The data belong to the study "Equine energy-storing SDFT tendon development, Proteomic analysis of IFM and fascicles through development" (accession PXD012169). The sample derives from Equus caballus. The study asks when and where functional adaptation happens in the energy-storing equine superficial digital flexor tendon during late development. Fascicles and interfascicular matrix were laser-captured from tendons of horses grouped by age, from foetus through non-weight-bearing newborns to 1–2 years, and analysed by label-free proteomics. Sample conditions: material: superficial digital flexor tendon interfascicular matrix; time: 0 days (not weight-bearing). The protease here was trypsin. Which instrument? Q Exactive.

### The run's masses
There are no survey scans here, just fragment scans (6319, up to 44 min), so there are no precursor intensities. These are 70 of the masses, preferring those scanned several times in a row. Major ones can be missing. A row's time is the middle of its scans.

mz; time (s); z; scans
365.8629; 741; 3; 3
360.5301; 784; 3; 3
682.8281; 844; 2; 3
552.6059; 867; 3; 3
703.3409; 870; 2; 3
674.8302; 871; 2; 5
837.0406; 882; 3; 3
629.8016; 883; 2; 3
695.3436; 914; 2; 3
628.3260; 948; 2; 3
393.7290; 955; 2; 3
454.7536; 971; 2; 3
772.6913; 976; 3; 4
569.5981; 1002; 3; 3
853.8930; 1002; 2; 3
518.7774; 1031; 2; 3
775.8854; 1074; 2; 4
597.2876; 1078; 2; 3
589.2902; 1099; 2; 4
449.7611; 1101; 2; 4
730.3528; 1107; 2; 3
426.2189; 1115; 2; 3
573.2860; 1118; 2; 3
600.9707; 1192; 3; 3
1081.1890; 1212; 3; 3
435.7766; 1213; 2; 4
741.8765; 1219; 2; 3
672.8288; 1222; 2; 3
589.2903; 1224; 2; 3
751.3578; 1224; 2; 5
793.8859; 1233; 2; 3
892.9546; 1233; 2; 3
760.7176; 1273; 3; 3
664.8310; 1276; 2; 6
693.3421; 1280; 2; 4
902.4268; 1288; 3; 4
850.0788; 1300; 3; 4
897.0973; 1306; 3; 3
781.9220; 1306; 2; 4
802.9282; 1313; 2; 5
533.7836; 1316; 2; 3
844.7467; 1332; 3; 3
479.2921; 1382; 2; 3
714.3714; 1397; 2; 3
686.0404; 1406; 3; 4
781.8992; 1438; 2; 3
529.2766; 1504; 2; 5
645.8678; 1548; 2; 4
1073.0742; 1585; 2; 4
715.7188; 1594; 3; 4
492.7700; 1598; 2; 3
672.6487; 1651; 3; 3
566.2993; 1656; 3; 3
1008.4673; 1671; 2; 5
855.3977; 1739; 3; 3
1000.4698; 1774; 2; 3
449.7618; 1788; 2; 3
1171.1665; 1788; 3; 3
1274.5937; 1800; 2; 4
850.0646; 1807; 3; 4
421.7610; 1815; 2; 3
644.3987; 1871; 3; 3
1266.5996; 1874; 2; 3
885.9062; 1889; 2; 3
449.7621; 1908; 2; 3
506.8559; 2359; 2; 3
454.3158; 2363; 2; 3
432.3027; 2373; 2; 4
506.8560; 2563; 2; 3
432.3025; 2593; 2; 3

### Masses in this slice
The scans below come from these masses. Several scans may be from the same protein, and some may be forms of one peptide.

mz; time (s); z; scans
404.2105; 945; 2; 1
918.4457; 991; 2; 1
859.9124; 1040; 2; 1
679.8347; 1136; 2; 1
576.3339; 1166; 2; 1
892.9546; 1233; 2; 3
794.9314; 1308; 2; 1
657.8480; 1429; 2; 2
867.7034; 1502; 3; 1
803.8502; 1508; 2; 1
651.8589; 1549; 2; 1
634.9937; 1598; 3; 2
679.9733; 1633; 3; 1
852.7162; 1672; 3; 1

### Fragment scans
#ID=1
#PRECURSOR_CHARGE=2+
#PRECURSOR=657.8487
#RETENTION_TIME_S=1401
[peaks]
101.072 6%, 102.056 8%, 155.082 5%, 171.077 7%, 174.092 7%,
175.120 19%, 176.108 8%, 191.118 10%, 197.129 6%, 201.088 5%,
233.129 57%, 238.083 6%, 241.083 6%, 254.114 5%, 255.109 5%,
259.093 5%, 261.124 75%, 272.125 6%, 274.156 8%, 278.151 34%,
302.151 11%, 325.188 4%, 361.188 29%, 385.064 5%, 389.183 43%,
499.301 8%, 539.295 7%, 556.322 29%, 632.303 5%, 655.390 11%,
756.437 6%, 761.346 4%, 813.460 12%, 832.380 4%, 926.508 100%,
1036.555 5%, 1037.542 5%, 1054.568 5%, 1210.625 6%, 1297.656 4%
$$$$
Ions assigned:
  175.120 y1
  361.188 y3
  813.460 y7
  926.508 y8
  1054.568 y9
  261.124 b2
  389.183 b3
  1036.555 y9-H2O
  1037.542 y9-NH3
  197.129 b2-CH4SO
  325.188 b3-CH4SO
  233.129 a2
  101.072 Q immonium
  102.056 E immonium
Plausible peptides:
#1 M[Oxidation]LQP[Oxidation]VPKQEGR, fairly high
From: Snf2 related CREBBP activator protein (SRCAP, F7ALS5)

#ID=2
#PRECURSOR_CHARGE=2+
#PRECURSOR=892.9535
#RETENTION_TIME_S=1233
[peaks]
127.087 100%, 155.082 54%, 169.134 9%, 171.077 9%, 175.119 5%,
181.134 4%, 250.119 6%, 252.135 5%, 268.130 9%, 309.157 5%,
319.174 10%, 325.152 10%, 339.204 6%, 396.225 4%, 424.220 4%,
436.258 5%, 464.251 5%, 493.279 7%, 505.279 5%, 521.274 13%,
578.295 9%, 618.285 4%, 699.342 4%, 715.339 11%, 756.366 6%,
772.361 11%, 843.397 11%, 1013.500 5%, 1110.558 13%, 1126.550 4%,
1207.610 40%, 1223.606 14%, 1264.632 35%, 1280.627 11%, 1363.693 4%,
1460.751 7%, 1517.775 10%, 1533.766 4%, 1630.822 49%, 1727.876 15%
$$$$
Ions assigned:
  175.119 y1
  319.174 y3
  618.285 y6
  715.339 y7
  772.361 y8
  843.397 y9
  1013.500 y11
  1110.558 y12
  1207.610 y13
  1264.632 y14
  1363.693 y15
  1460.751 y16
  1517.775 y17
  1630.822 y18
  1727.876 y19
  155.082 b2
  268.130 b3
  325.152 b4
  521.274 b6
  578.295 b7
  250.119 b3-H2O
  127.087 a2
  493.279 a6
  171.077 int(P[Oxidation]G)
  252.135 int(GPP)
  309.157 int(GPPG)
  339.204 int(PGLA)
  396.225 int(PGLAG)
  424.220 int(P[Oxidation]GPVG)
  436.258 int(PPGLA)
  464.251 int(PP[Oxidation]GPV)
  505.279 int(PVGPPG)
Plausible peptides:
#1 GPP[Oxidation]GPVGPPGLAGPP[Oxidation]GESGR, medium
From: Collagen type I alpha 1 chain (COL1A1, A0A9L0RB71), if the peptide is right

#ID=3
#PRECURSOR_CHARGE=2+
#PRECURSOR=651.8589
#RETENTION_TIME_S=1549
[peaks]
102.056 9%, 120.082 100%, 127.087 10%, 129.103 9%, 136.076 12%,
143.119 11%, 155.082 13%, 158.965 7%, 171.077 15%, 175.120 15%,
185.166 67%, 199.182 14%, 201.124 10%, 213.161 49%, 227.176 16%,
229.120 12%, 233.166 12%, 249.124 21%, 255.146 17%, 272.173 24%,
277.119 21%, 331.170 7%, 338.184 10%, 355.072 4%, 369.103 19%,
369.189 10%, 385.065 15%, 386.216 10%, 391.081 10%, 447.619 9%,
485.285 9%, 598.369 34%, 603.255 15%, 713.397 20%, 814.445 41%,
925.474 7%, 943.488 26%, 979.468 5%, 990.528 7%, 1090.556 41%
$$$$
Ions assigned:
  175.120 y1
  272.173 y2
  386.216 y3
  485.285 y4
  598.369 y5
  713.397 y6
  814.445 y7
  943.488 y8
  1090.556 y9
  213.161 b2
  255.146 y2-NH3
  369.189 y3-NH3
  925.474 y8-H2O
  185.166 a2
  201.124 int(DL-CO)
  229.120 int(DL)
  249.124 int(FE-CO)
  277.119 int(FE)
  102.056 E immonium
  120.082 F immonium
Plausible peptides:
#1 VLFETDLVNPR, high
From: Nidogen-1 (NID1, F6XH19)

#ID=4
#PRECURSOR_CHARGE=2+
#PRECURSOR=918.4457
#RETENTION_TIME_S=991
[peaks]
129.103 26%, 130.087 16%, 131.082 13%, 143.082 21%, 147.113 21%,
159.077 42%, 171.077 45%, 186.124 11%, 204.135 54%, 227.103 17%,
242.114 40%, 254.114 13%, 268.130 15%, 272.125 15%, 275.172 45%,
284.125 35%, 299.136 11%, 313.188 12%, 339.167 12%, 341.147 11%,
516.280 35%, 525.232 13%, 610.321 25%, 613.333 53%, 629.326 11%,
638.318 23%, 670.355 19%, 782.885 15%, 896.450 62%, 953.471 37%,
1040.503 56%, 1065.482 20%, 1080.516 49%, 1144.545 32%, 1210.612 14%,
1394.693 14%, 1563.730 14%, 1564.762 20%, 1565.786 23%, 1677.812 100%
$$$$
Ions assigned:
  147.113 y1
  204.135 y2
  275.172 y3
  516.280 y6
  613.333 y7
  670.355 y8
  896.450 y10
  953.471 y11
  1040.503 y12
  1210.612 y14
  1394.693 y16
  1564.762 y18
  782.885 y18++
  1677.812 y19
  159.077 b2
  272.125 b3
  129.103 y1-H2O
  130.087 y1-NH3
  186.124 y2-H2O
  254.114 b3-H2O
  131.082 a2
  143.082 int(AA)
  171.077 int(GP[Oxidation])
  227.103 int(P[Oxidation]P[Oxidation])
  242.114 int(GPS)
  268.130 int(P[Oxidation]GP)
  284.125 int(GP[Oxidation]P[Oxidation])
  299.136 int(GPSG)
  339.167 int(PP[Oxidation]GA)
  341.147 int(GP[Oxidation]P[Oxidation]G)
  525.232 int(P[Oxidation]P[Oxidation]GPSG)
Plausible peptides:
#1 TGP[Oxidation]P[Oxidation]GPSGISGP[Oxidation]P[Oxidation]GPP[Oxidation]GAAGK, medium
From: Collagen type I alpha 2 chain (COL1A2, F6RTI8), if the peptide is right

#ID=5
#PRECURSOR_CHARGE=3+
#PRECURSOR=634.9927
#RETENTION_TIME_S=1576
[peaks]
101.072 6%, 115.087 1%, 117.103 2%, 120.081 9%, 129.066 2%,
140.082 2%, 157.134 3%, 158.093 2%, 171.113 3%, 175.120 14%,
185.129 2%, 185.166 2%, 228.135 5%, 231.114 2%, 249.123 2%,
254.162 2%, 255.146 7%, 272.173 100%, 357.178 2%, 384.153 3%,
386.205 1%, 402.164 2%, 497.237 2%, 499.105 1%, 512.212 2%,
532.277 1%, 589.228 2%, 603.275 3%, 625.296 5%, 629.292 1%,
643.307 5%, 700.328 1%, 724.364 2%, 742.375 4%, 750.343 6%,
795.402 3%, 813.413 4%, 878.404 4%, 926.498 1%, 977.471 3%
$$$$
Ions assigned:
  175.120 y1
  272.173 y2
  603.275 y5
  750.343 y6
  878.404 y7
  977.471 y8
  171.113 b2
  357.178 b4
  643.307 b7
  742.375 b8
  813.413 b9
  926.498 b10
  158.093 y1-NH3
  254.162 y2-H2O
  255.146 y2-NH3
  497.237 b6-H2O
  625.296 b7-H2O
  724.364 b8-H2O
  795.402 b9-H2O
  129.066 int(GA)
  157.134 int(AI-CO)
  185.129 int(AI)
  228.135 int(QV)
  231.114 int(FT-H2O)
  249.123 int(FT)
  386.205 int(GTQV)
  402.164 int(DGTQ)
  101.072 Q immonium
  120.081 F immonium
Plausible peptides:
#1 IGADGTQVAIVQFTDDPR, high
From: Collagen alpha-1(XIV) chain (COL14A1, A0A9L0RD15)

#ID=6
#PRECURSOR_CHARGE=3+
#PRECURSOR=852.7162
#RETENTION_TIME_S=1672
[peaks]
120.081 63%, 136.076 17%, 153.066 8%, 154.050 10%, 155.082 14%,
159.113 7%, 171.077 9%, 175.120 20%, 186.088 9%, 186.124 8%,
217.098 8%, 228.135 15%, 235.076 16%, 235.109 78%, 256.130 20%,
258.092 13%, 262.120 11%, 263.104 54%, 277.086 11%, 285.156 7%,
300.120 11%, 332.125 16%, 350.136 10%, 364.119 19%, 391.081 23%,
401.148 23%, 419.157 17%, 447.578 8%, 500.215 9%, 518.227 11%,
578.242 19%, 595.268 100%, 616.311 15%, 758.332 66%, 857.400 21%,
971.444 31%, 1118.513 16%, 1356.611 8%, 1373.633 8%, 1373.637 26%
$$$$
Ions assigned:
  175.120 y1
  595.268 y4
  758.332 y5
  857.400 y6
  971.444 y7
  1118.513 y8
  1373.633 y11
  263.104 b2
  350.136 b3
  578.242 y4-NH3
  1356.611 y11-NH3
  332.125 b3-H2O
  419.157 b4-H2O
  518.227 b5-H2O
  235.109 a2
  155.082 int(PG)
  186.088 int(QG)
  228.135 int(VQ)
  235.076 int(SM[Oxidation])
  256.130 int(PGT)
  258.092 int(PC[Carbamidomethyl])
  262.120 int(FN)
  277.086 int(M[Oxidation]E)
  285.156 int(VQG)
  364.119 int(SM[Oxidation]E)
  616.311 int(PGTFNV)
  120.081 F immonium
  136.076 Y immonium
Plausible peptides:
#1 DFSSVQGVSM[Oxidation]EPGTFNVYPC[Carbamidomethyl]YR, fairly high
From: Collagen alpha-1(XIV) chain (COL14A1, A0A9L0RD15)

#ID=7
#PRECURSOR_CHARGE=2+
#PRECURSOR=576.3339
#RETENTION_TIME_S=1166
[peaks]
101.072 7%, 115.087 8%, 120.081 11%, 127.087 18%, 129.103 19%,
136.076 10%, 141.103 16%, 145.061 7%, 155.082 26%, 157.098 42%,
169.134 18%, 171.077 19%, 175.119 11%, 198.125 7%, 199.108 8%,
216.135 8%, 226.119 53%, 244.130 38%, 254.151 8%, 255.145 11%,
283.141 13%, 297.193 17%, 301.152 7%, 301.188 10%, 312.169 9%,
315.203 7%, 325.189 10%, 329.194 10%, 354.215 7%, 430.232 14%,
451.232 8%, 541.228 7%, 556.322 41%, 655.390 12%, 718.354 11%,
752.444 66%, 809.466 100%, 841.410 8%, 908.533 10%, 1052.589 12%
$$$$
Ions assigned:
  175.119 y1
  329.194 y3
  556.322 y6
  655.390 y7
  752.444 y8
  809.466 y9
  908.533 y10
  1052.589 y12
  157.098 b2
  244.130 b3
  255.145 y2-NH3
  312.169 y3-NH3
  226.119 b3-H2O
  325.189 b4-H2O
  129.103 a2
  216.135 a3
  127.087 int(GP-CO)
  145.061 int(GS)
  155.082 int(GP)
  254.151 int(VGP)
  301.152 int(GSVG)
Plausible peptides:
#1 VGSVGPVGAVGPR, high
From: Collagen type I alpha 2 chain (COL1A2, F6RTI8)

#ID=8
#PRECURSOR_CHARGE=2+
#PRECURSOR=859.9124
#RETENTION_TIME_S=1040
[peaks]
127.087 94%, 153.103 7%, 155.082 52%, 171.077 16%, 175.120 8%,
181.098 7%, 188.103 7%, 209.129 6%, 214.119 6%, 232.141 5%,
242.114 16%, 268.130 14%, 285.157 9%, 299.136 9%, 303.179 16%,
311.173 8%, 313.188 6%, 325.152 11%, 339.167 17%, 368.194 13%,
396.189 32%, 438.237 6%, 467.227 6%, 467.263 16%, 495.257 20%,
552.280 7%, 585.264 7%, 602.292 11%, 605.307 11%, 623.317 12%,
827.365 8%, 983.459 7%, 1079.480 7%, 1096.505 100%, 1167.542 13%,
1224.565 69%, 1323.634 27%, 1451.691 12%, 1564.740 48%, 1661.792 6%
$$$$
Ions assigned:
  175.120 y1
  623.317 y5
  1564.740 y15
  1661.792 y16
  155.082 b2
  299.136 b4
  1096.505 b12
  605.307 y5-H2O
  602.292 y11-NH3++
  1079.480 b12-NH3
  127.087 a2
  242.114 int(PGS)
Plausible peptides:
#1 GPGSAEPRTGGETFSP[Oxidation]R, very low
From: Laminin subunit gamma-1 (LAMC1, F7CV04), if the peptide is right

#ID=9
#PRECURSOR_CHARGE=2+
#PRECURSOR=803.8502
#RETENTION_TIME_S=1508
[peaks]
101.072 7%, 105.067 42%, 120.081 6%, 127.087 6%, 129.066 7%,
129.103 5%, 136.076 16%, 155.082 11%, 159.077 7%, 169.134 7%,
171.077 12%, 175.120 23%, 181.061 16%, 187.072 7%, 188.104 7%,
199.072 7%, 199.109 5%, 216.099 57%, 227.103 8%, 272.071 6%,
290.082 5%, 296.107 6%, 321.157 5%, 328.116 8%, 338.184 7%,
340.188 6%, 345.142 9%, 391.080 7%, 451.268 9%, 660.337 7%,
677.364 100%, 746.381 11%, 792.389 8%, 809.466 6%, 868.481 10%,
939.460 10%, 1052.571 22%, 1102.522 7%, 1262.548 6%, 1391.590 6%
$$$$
Ions assigned:
  175.120 y1
  338.184 y2
  451.268 y3
  677.364 y5
  792.389 y6
  939.460 y7
  1102.522 y8
  1262.548 y9
  1391.590 y10
  216.099 b2
  345.142 b3
  321.157 y2-NH3
  660.337 y5-NH3
  199.072 b2-NH3
  328.116 b3-NH3
  188.104 a2
  199.109 int(PE-CO)
  227.103 int(PE)
  272.071 int(EC[Carbamidomethyl]-H2O)
  290.082 int(EC[Carbamidomethyl])
  340.188 int(PEL)
  101.072 Q immonium
  120.081 F immonium
  136.076 Y immonium
Plausible peptides:
#1 SQEC[Carbamidomethyl]YFDPELYR, high
From: Laminin subunit gamma-1 (LAMC1, F7CV04)

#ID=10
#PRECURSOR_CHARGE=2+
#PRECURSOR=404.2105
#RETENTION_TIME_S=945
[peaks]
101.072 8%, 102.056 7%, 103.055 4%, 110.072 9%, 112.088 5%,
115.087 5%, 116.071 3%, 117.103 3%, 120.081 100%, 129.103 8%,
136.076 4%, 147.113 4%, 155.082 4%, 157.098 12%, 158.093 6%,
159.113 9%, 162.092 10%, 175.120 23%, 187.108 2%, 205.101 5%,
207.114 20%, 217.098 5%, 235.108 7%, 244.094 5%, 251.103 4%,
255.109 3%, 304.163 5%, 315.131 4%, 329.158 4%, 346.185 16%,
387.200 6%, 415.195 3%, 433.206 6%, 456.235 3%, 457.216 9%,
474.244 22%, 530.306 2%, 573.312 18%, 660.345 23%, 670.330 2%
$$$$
Ions assigned:
  175.120 y1
  346.185 y3
  474.244 y4
  573.312 y5
  660.345 y6
  235.108 b2
  158.093 y1-NH3
  329.158 y3-NH3
  456.235 y4-H2O
  457.216 y4-NH3
  217.098 b2-H2O
  207.114 a2
  159.113 int(SV-CO)
  187.108 int(SV)
  101.072 Q immonium
  112.088 R-NH3 immonium
  120.081 F immonium
Plausible peptides:
#1 FSVQGNR, high
From: Amine oxidase (F6T7X3)

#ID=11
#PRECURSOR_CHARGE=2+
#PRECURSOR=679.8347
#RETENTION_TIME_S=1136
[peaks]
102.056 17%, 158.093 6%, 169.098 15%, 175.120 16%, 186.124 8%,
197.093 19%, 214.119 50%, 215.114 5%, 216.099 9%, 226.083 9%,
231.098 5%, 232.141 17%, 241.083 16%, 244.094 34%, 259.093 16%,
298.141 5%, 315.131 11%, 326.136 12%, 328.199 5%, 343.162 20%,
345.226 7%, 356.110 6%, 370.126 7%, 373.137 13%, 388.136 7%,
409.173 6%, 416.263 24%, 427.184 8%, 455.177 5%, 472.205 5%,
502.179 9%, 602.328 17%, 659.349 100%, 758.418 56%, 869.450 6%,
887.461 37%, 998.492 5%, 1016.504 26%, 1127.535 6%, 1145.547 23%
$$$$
Ions assigned:
  175.120 y1
  232.141 y2
  345.226 y3
  416.263 y4
  602.328 y6
  659.349 y7
  758.418 y8
  887.461 y9
  1016.504 y10
  1145.547 y11
  214.119 b2
  343.162 b3
  472.205 b4
  1127.535 b11
  158.093 y1-NH3
  215.114 y2-NH3
  328.199 y3-NH3
  869.450 y9-H2O
  998.492 y10-H2O
  197.093 b2-NH3
  326.136 b3-NH3
  455.177 b4-NH3
  186.124 a2
  216.099 int(NE-CO)
  226.083 int(NE-H2O)
  231.098 int(EE-CO)
  241.083 int(EE-H2O)
  244.094 int(NE)
  259.093 int(EE)
  315.131 int(GGEA)
  370.126 int(EEE-H2O)
  373.137 int(NEE)
  388.136 int(EEE)
  502.179 int(NEEE)
  102.056 E immonium
Plausible peptides:
#1 VNEEEVGGEALGR, high
From: Hemoglobin subunit beta (HBB, P02062) (or a close relative)

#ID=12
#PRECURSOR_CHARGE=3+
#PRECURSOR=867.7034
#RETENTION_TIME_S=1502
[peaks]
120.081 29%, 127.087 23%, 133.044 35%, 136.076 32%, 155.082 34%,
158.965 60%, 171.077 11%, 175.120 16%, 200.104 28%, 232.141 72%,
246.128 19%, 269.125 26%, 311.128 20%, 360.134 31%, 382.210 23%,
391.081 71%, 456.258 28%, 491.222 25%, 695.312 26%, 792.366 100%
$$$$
Ions assigned:
  175.120 y1
  232.141 y2
  491.222 y5
  695.312 y7
  792.366 y8
  200.104 b2
  360.134 b3
  127.087 int(PG-CO)
  155.082 int(PG)
  120.081 F immonium
  133.044 C(cam) immonium
  136.076 Y immonium
Plausible peptides:
#1 AQC[Carbamidomethyl]IYTGGSSYTC[Carbamidomethyl]SC[Carbamidomethyl]LPGFSGDGR, fairly high
From: Nidogen-1 (NID1, F6XH19)

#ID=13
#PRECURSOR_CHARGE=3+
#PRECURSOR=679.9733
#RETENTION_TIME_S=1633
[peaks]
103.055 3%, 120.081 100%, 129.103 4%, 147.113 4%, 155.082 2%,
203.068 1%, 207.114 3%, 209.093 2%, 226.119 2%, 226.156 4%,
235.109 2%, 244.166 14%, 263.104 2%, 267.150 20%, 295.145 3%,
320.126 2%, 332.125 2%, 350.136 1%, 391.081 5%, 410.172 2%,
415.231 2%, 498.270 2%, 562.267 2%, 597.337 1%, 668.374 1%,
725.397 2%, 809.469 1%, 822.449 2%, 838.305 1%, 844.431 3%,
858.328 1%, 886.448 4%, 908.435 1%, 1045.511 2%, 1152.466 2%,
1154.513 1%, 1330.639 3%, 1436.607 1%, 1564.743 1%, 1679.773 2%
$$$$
Ions assigned:
  147.113 y1
  244.166 y2
  415.231 y4
  562.267 y5
  886.448 y9
  295.145 b2
  410.172 b3
  838.305 b7
  1152.466 b10
  129.103 y1-H2O
  226.156 y2-H2O
  498.270 y5-CH4SO
  597.337 y6-CH4SO
  668.374 y7-CH4SO
  725.397 y8-CH4SO
  822.449 y9-CH4SO
  1330.639 y14-CH4SO
  1564.743 y16-CH4SO
  1679.773 y17-CH4SO
  267.150 a2
  155.082 int(PG)
  203.068 int(DS)
  207.114 int(SF-CO)
  226.119 int(PGA)
  235.109 int(SF)
  263.104 int(FD)
  332.125 int(FDS-H2O)
  350.136 int(FDS)
  120.081 F immonium
Plausible peptides:
#1 FFDSFGDLSNPGAVM[Oxidation]GNPK with a sodium ion in place of a proton (+21.982 Da) (unlocalised), very low
#2 FFDSFGDLSNP[Oxidation]GAVMGNPK with a sodium ion in place of a proton (+21.982 Da); the site is not settled, very low
Positional isomers that this scan does not fully resolve.
From: Hemoglobin subunit beta (HBB, P02062) (or a close relative), if the peptide is right

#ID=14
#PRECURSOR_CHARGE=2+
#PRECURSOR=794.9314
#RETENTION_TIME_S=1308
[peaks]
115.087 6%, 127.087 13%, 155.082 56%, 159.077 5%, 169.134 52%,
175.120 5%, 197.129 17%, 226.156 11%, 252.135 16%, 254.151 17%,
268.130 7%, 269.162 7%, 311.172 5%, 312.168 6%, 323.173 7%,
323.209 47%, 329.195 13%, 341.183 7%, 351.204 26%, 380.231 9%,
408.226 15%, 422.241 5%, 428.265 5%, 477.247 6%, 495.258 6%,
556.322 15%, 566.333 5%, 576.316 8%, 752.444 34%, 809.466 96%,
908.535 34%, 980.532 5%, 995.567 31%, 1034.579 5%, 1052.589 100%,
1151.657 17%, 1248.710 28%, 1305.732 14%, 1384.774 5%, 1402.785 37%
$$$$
Relative to scan 7, the neutral mass is about 437.20 Da heavier. The peaks in common include scan 7's y1, y3, y6, y8, y9, y10 and y12.
Ions assigned:
  175.120 y1
  329.195 y3
  428.265 y4
  556.322 y6
  752.444 y8
  809.466 y9
  908.535 y10
  995.567 y11
  1052.589 y12
  1151.657 y13
  1248.710 y14
  1305.732 y15
  1402.785 y16
  312.168 y3-NH3
  1034.579 y12-H2O
  1384.774 y16-H2O
  159.077 a2
  127.087 int(PG-CO)
  155.082 int(PG)
  169.134 int(PV-CO)
  197.129 int(PV)
  252.135 int(PGP)
  254.151 int(GPV)
  311.172 int(GPVG)
  341.183 int(PVGS)
  351.204 int(PGPV)
  408.226 int(PGPVG)
  495.258 int(PGPVGS)
Plausible peptides:
#1 GEPGPVGSVGPVGAVGPR, high
From: Collagen type I alpha 2 chain (COL1A2, F6RTI8)

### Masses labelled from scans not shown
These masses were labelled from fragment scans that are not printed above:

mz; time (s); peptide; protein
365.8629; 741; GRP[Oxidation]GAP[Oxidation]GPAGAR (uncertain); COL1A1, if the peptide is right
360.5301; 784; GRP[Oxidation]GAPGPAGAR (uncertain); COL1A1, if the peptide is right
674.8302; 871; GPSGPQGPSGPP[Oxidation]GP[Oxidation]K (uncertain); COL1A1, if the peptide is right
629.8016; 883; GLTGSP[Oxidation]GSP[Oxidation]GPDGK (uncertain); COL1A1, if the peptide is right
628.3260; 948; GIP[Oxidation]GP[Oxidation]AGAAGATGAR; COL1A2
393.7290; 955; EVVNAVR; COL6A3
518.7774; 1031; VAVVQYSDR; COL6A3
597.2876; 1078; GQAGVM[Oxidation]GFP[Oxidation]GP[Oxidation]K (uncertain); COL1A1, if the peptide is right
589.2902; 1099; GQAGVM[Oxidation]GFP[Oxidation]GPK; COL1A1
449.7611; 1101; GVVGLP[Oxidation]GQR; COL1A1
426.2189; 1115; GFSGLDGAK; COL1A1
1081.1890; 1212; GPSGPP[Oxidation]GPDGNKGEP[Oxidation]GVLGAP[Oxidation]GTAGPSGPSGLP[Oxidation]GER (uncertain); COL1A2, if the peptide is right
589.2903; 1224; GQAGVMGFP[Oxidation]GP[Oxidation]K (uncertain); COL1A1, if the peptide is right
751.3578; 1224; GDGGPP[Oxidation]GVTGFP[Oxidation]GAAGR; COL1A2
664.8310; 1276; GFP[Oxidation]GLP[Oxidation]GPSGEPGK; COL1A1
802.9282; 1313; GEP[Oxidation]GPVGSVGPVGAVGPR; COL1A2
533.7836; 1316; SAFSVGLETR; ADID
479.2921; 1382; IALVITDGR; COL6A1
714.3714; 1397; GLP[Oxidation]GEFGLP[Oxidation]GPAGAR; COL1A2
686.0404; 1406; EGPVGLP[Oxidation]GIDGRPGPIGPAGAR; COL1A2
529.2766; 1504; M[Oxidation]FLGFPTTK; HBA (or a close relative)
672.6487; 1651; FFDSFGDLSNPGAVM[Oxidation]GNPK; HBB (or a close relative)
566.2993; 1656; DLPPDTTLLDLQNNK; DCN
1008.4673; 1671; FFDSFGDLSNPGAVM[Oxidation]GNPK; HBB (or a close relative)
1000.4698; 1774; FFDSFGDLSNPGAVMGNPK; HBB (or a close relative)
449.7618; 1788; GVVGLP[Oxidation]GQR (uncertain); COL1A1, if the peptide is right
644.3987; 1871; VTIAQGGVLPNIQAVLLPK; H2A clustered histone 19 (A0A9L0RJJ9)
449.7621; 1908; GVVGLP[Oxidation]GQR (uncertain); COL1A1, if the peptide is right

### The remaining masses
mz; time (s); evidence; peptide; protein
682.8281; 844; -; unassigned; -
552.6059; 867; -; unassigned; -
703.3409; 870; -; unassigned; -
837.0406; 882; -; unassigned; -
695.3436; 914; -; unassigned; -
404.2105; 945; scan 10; FSVQGNR; Amine oxidase (F6T7X3)
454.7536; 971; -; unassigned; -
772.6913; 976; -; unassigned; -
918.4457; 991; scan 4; TGP[Oxidation]P[Oxidation]GPSGISGP[Oxidation]P[Oxidation]GPP[Oxidation]GAAGK (uncertain); COL1A2, if the peptide is right
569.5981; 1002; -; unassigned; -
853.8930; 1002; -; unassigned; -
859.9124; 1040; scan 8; GPGSAEPRTGGETFSP[Oxidation]R (only a guess); LAMC1, if the peptide is right
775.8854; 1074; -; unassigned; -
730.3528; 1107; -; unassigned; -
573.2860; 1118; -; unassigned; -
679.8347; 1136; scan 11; VNEEEVGGEALGR; HBB (or a close relative)
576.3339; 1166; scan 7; VGSVGPVGAVGPR; COL1A2
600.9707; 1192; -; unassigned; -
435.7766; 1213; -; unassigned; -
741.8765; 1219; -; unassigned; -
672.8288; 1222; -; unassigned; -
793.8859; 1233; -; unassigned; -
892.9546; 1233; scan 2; GPP[Oxidation]GPVGPPGLAGPP[Oxidation]GESGR (uncertain); COL1A1, if the peptide is right
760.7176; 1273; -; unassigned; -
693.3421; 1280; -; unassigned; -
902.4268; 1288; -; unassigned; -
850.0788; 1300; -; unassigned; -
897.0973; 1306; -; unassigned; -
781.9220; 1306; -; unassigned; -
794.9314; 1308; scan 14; GEPGPVGSVGPVGAVGPR; COL1A2
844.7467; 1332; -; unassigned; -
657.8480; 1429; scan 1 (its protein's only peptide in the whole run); M[Oxidation]LQP[Oxidation]VPKQEGR; SRCAP (rests on one peptide)
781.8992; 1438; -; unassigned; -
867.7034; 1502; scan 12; AQC[Carbamidomethyl]IYTGGSSYTC[Carbamidomethyl]SC[Carbamidomethyl]LPGFSGDGR; NID1
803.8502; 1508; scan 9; SQEC[Carbamidomethyl]YFDPELYR; LAMC1
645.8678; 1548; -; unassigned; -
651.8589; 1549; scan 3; VLFETDLVNPR; NID1
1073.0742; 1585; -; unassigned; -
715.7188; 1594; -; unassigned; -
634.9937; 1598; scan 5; IGADGTQVAIVQFTDDPR; COL14A1
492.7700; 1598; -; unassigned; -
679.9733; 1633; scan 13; FFDSFGDLSNPGAVM[Oxidation]GNPK with a sodium ion in place of a proton (+21.982 Da) (unlocalised) (only a guess); HBB (or a close relative), if the peptide is right
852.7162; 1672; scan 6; DFSSVQGVSM[Oxidation]EPGTFNVYPC[Carbamidomethyl]YR; COL14A1
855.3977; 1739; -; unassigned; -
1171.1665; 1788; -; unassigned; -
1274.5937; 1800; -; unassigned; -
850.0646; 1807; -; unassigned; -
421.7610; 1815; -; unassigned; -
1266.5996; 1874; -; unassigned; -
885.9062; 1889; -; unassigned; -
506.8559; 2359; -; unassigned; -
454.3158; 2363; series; probably an ethoxylated polymer, one of a series 44.026 Da apart in neutral mass; -
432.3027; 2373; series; probably an ethoxylated polymer, one of a series 44.026 Da apart in neutral mass; -
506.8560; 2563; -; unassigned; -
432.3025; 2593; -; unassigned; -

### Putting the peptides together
- Scans 3 and 12: 2 peptides of Nidogen-1 (NID1, F6XH19). These scans cover residues 794-817 and 1076-1086 of its 1266 residues.
- Scans 5 and 6: 2 peptides of Collagen alpha-1(XIV) chain (COL14A1, A0A9L0RD15). These scans cover residues 1065-1082 and 1242-1263 of its 1796 residues.
- Scans 7 and 14: 2 peptides of Collagen type I alpha 2 chain (COL1A2, F6RTI8). These scans cover residues 977-994 of its 1364 residues. Scan 4 may belong here too.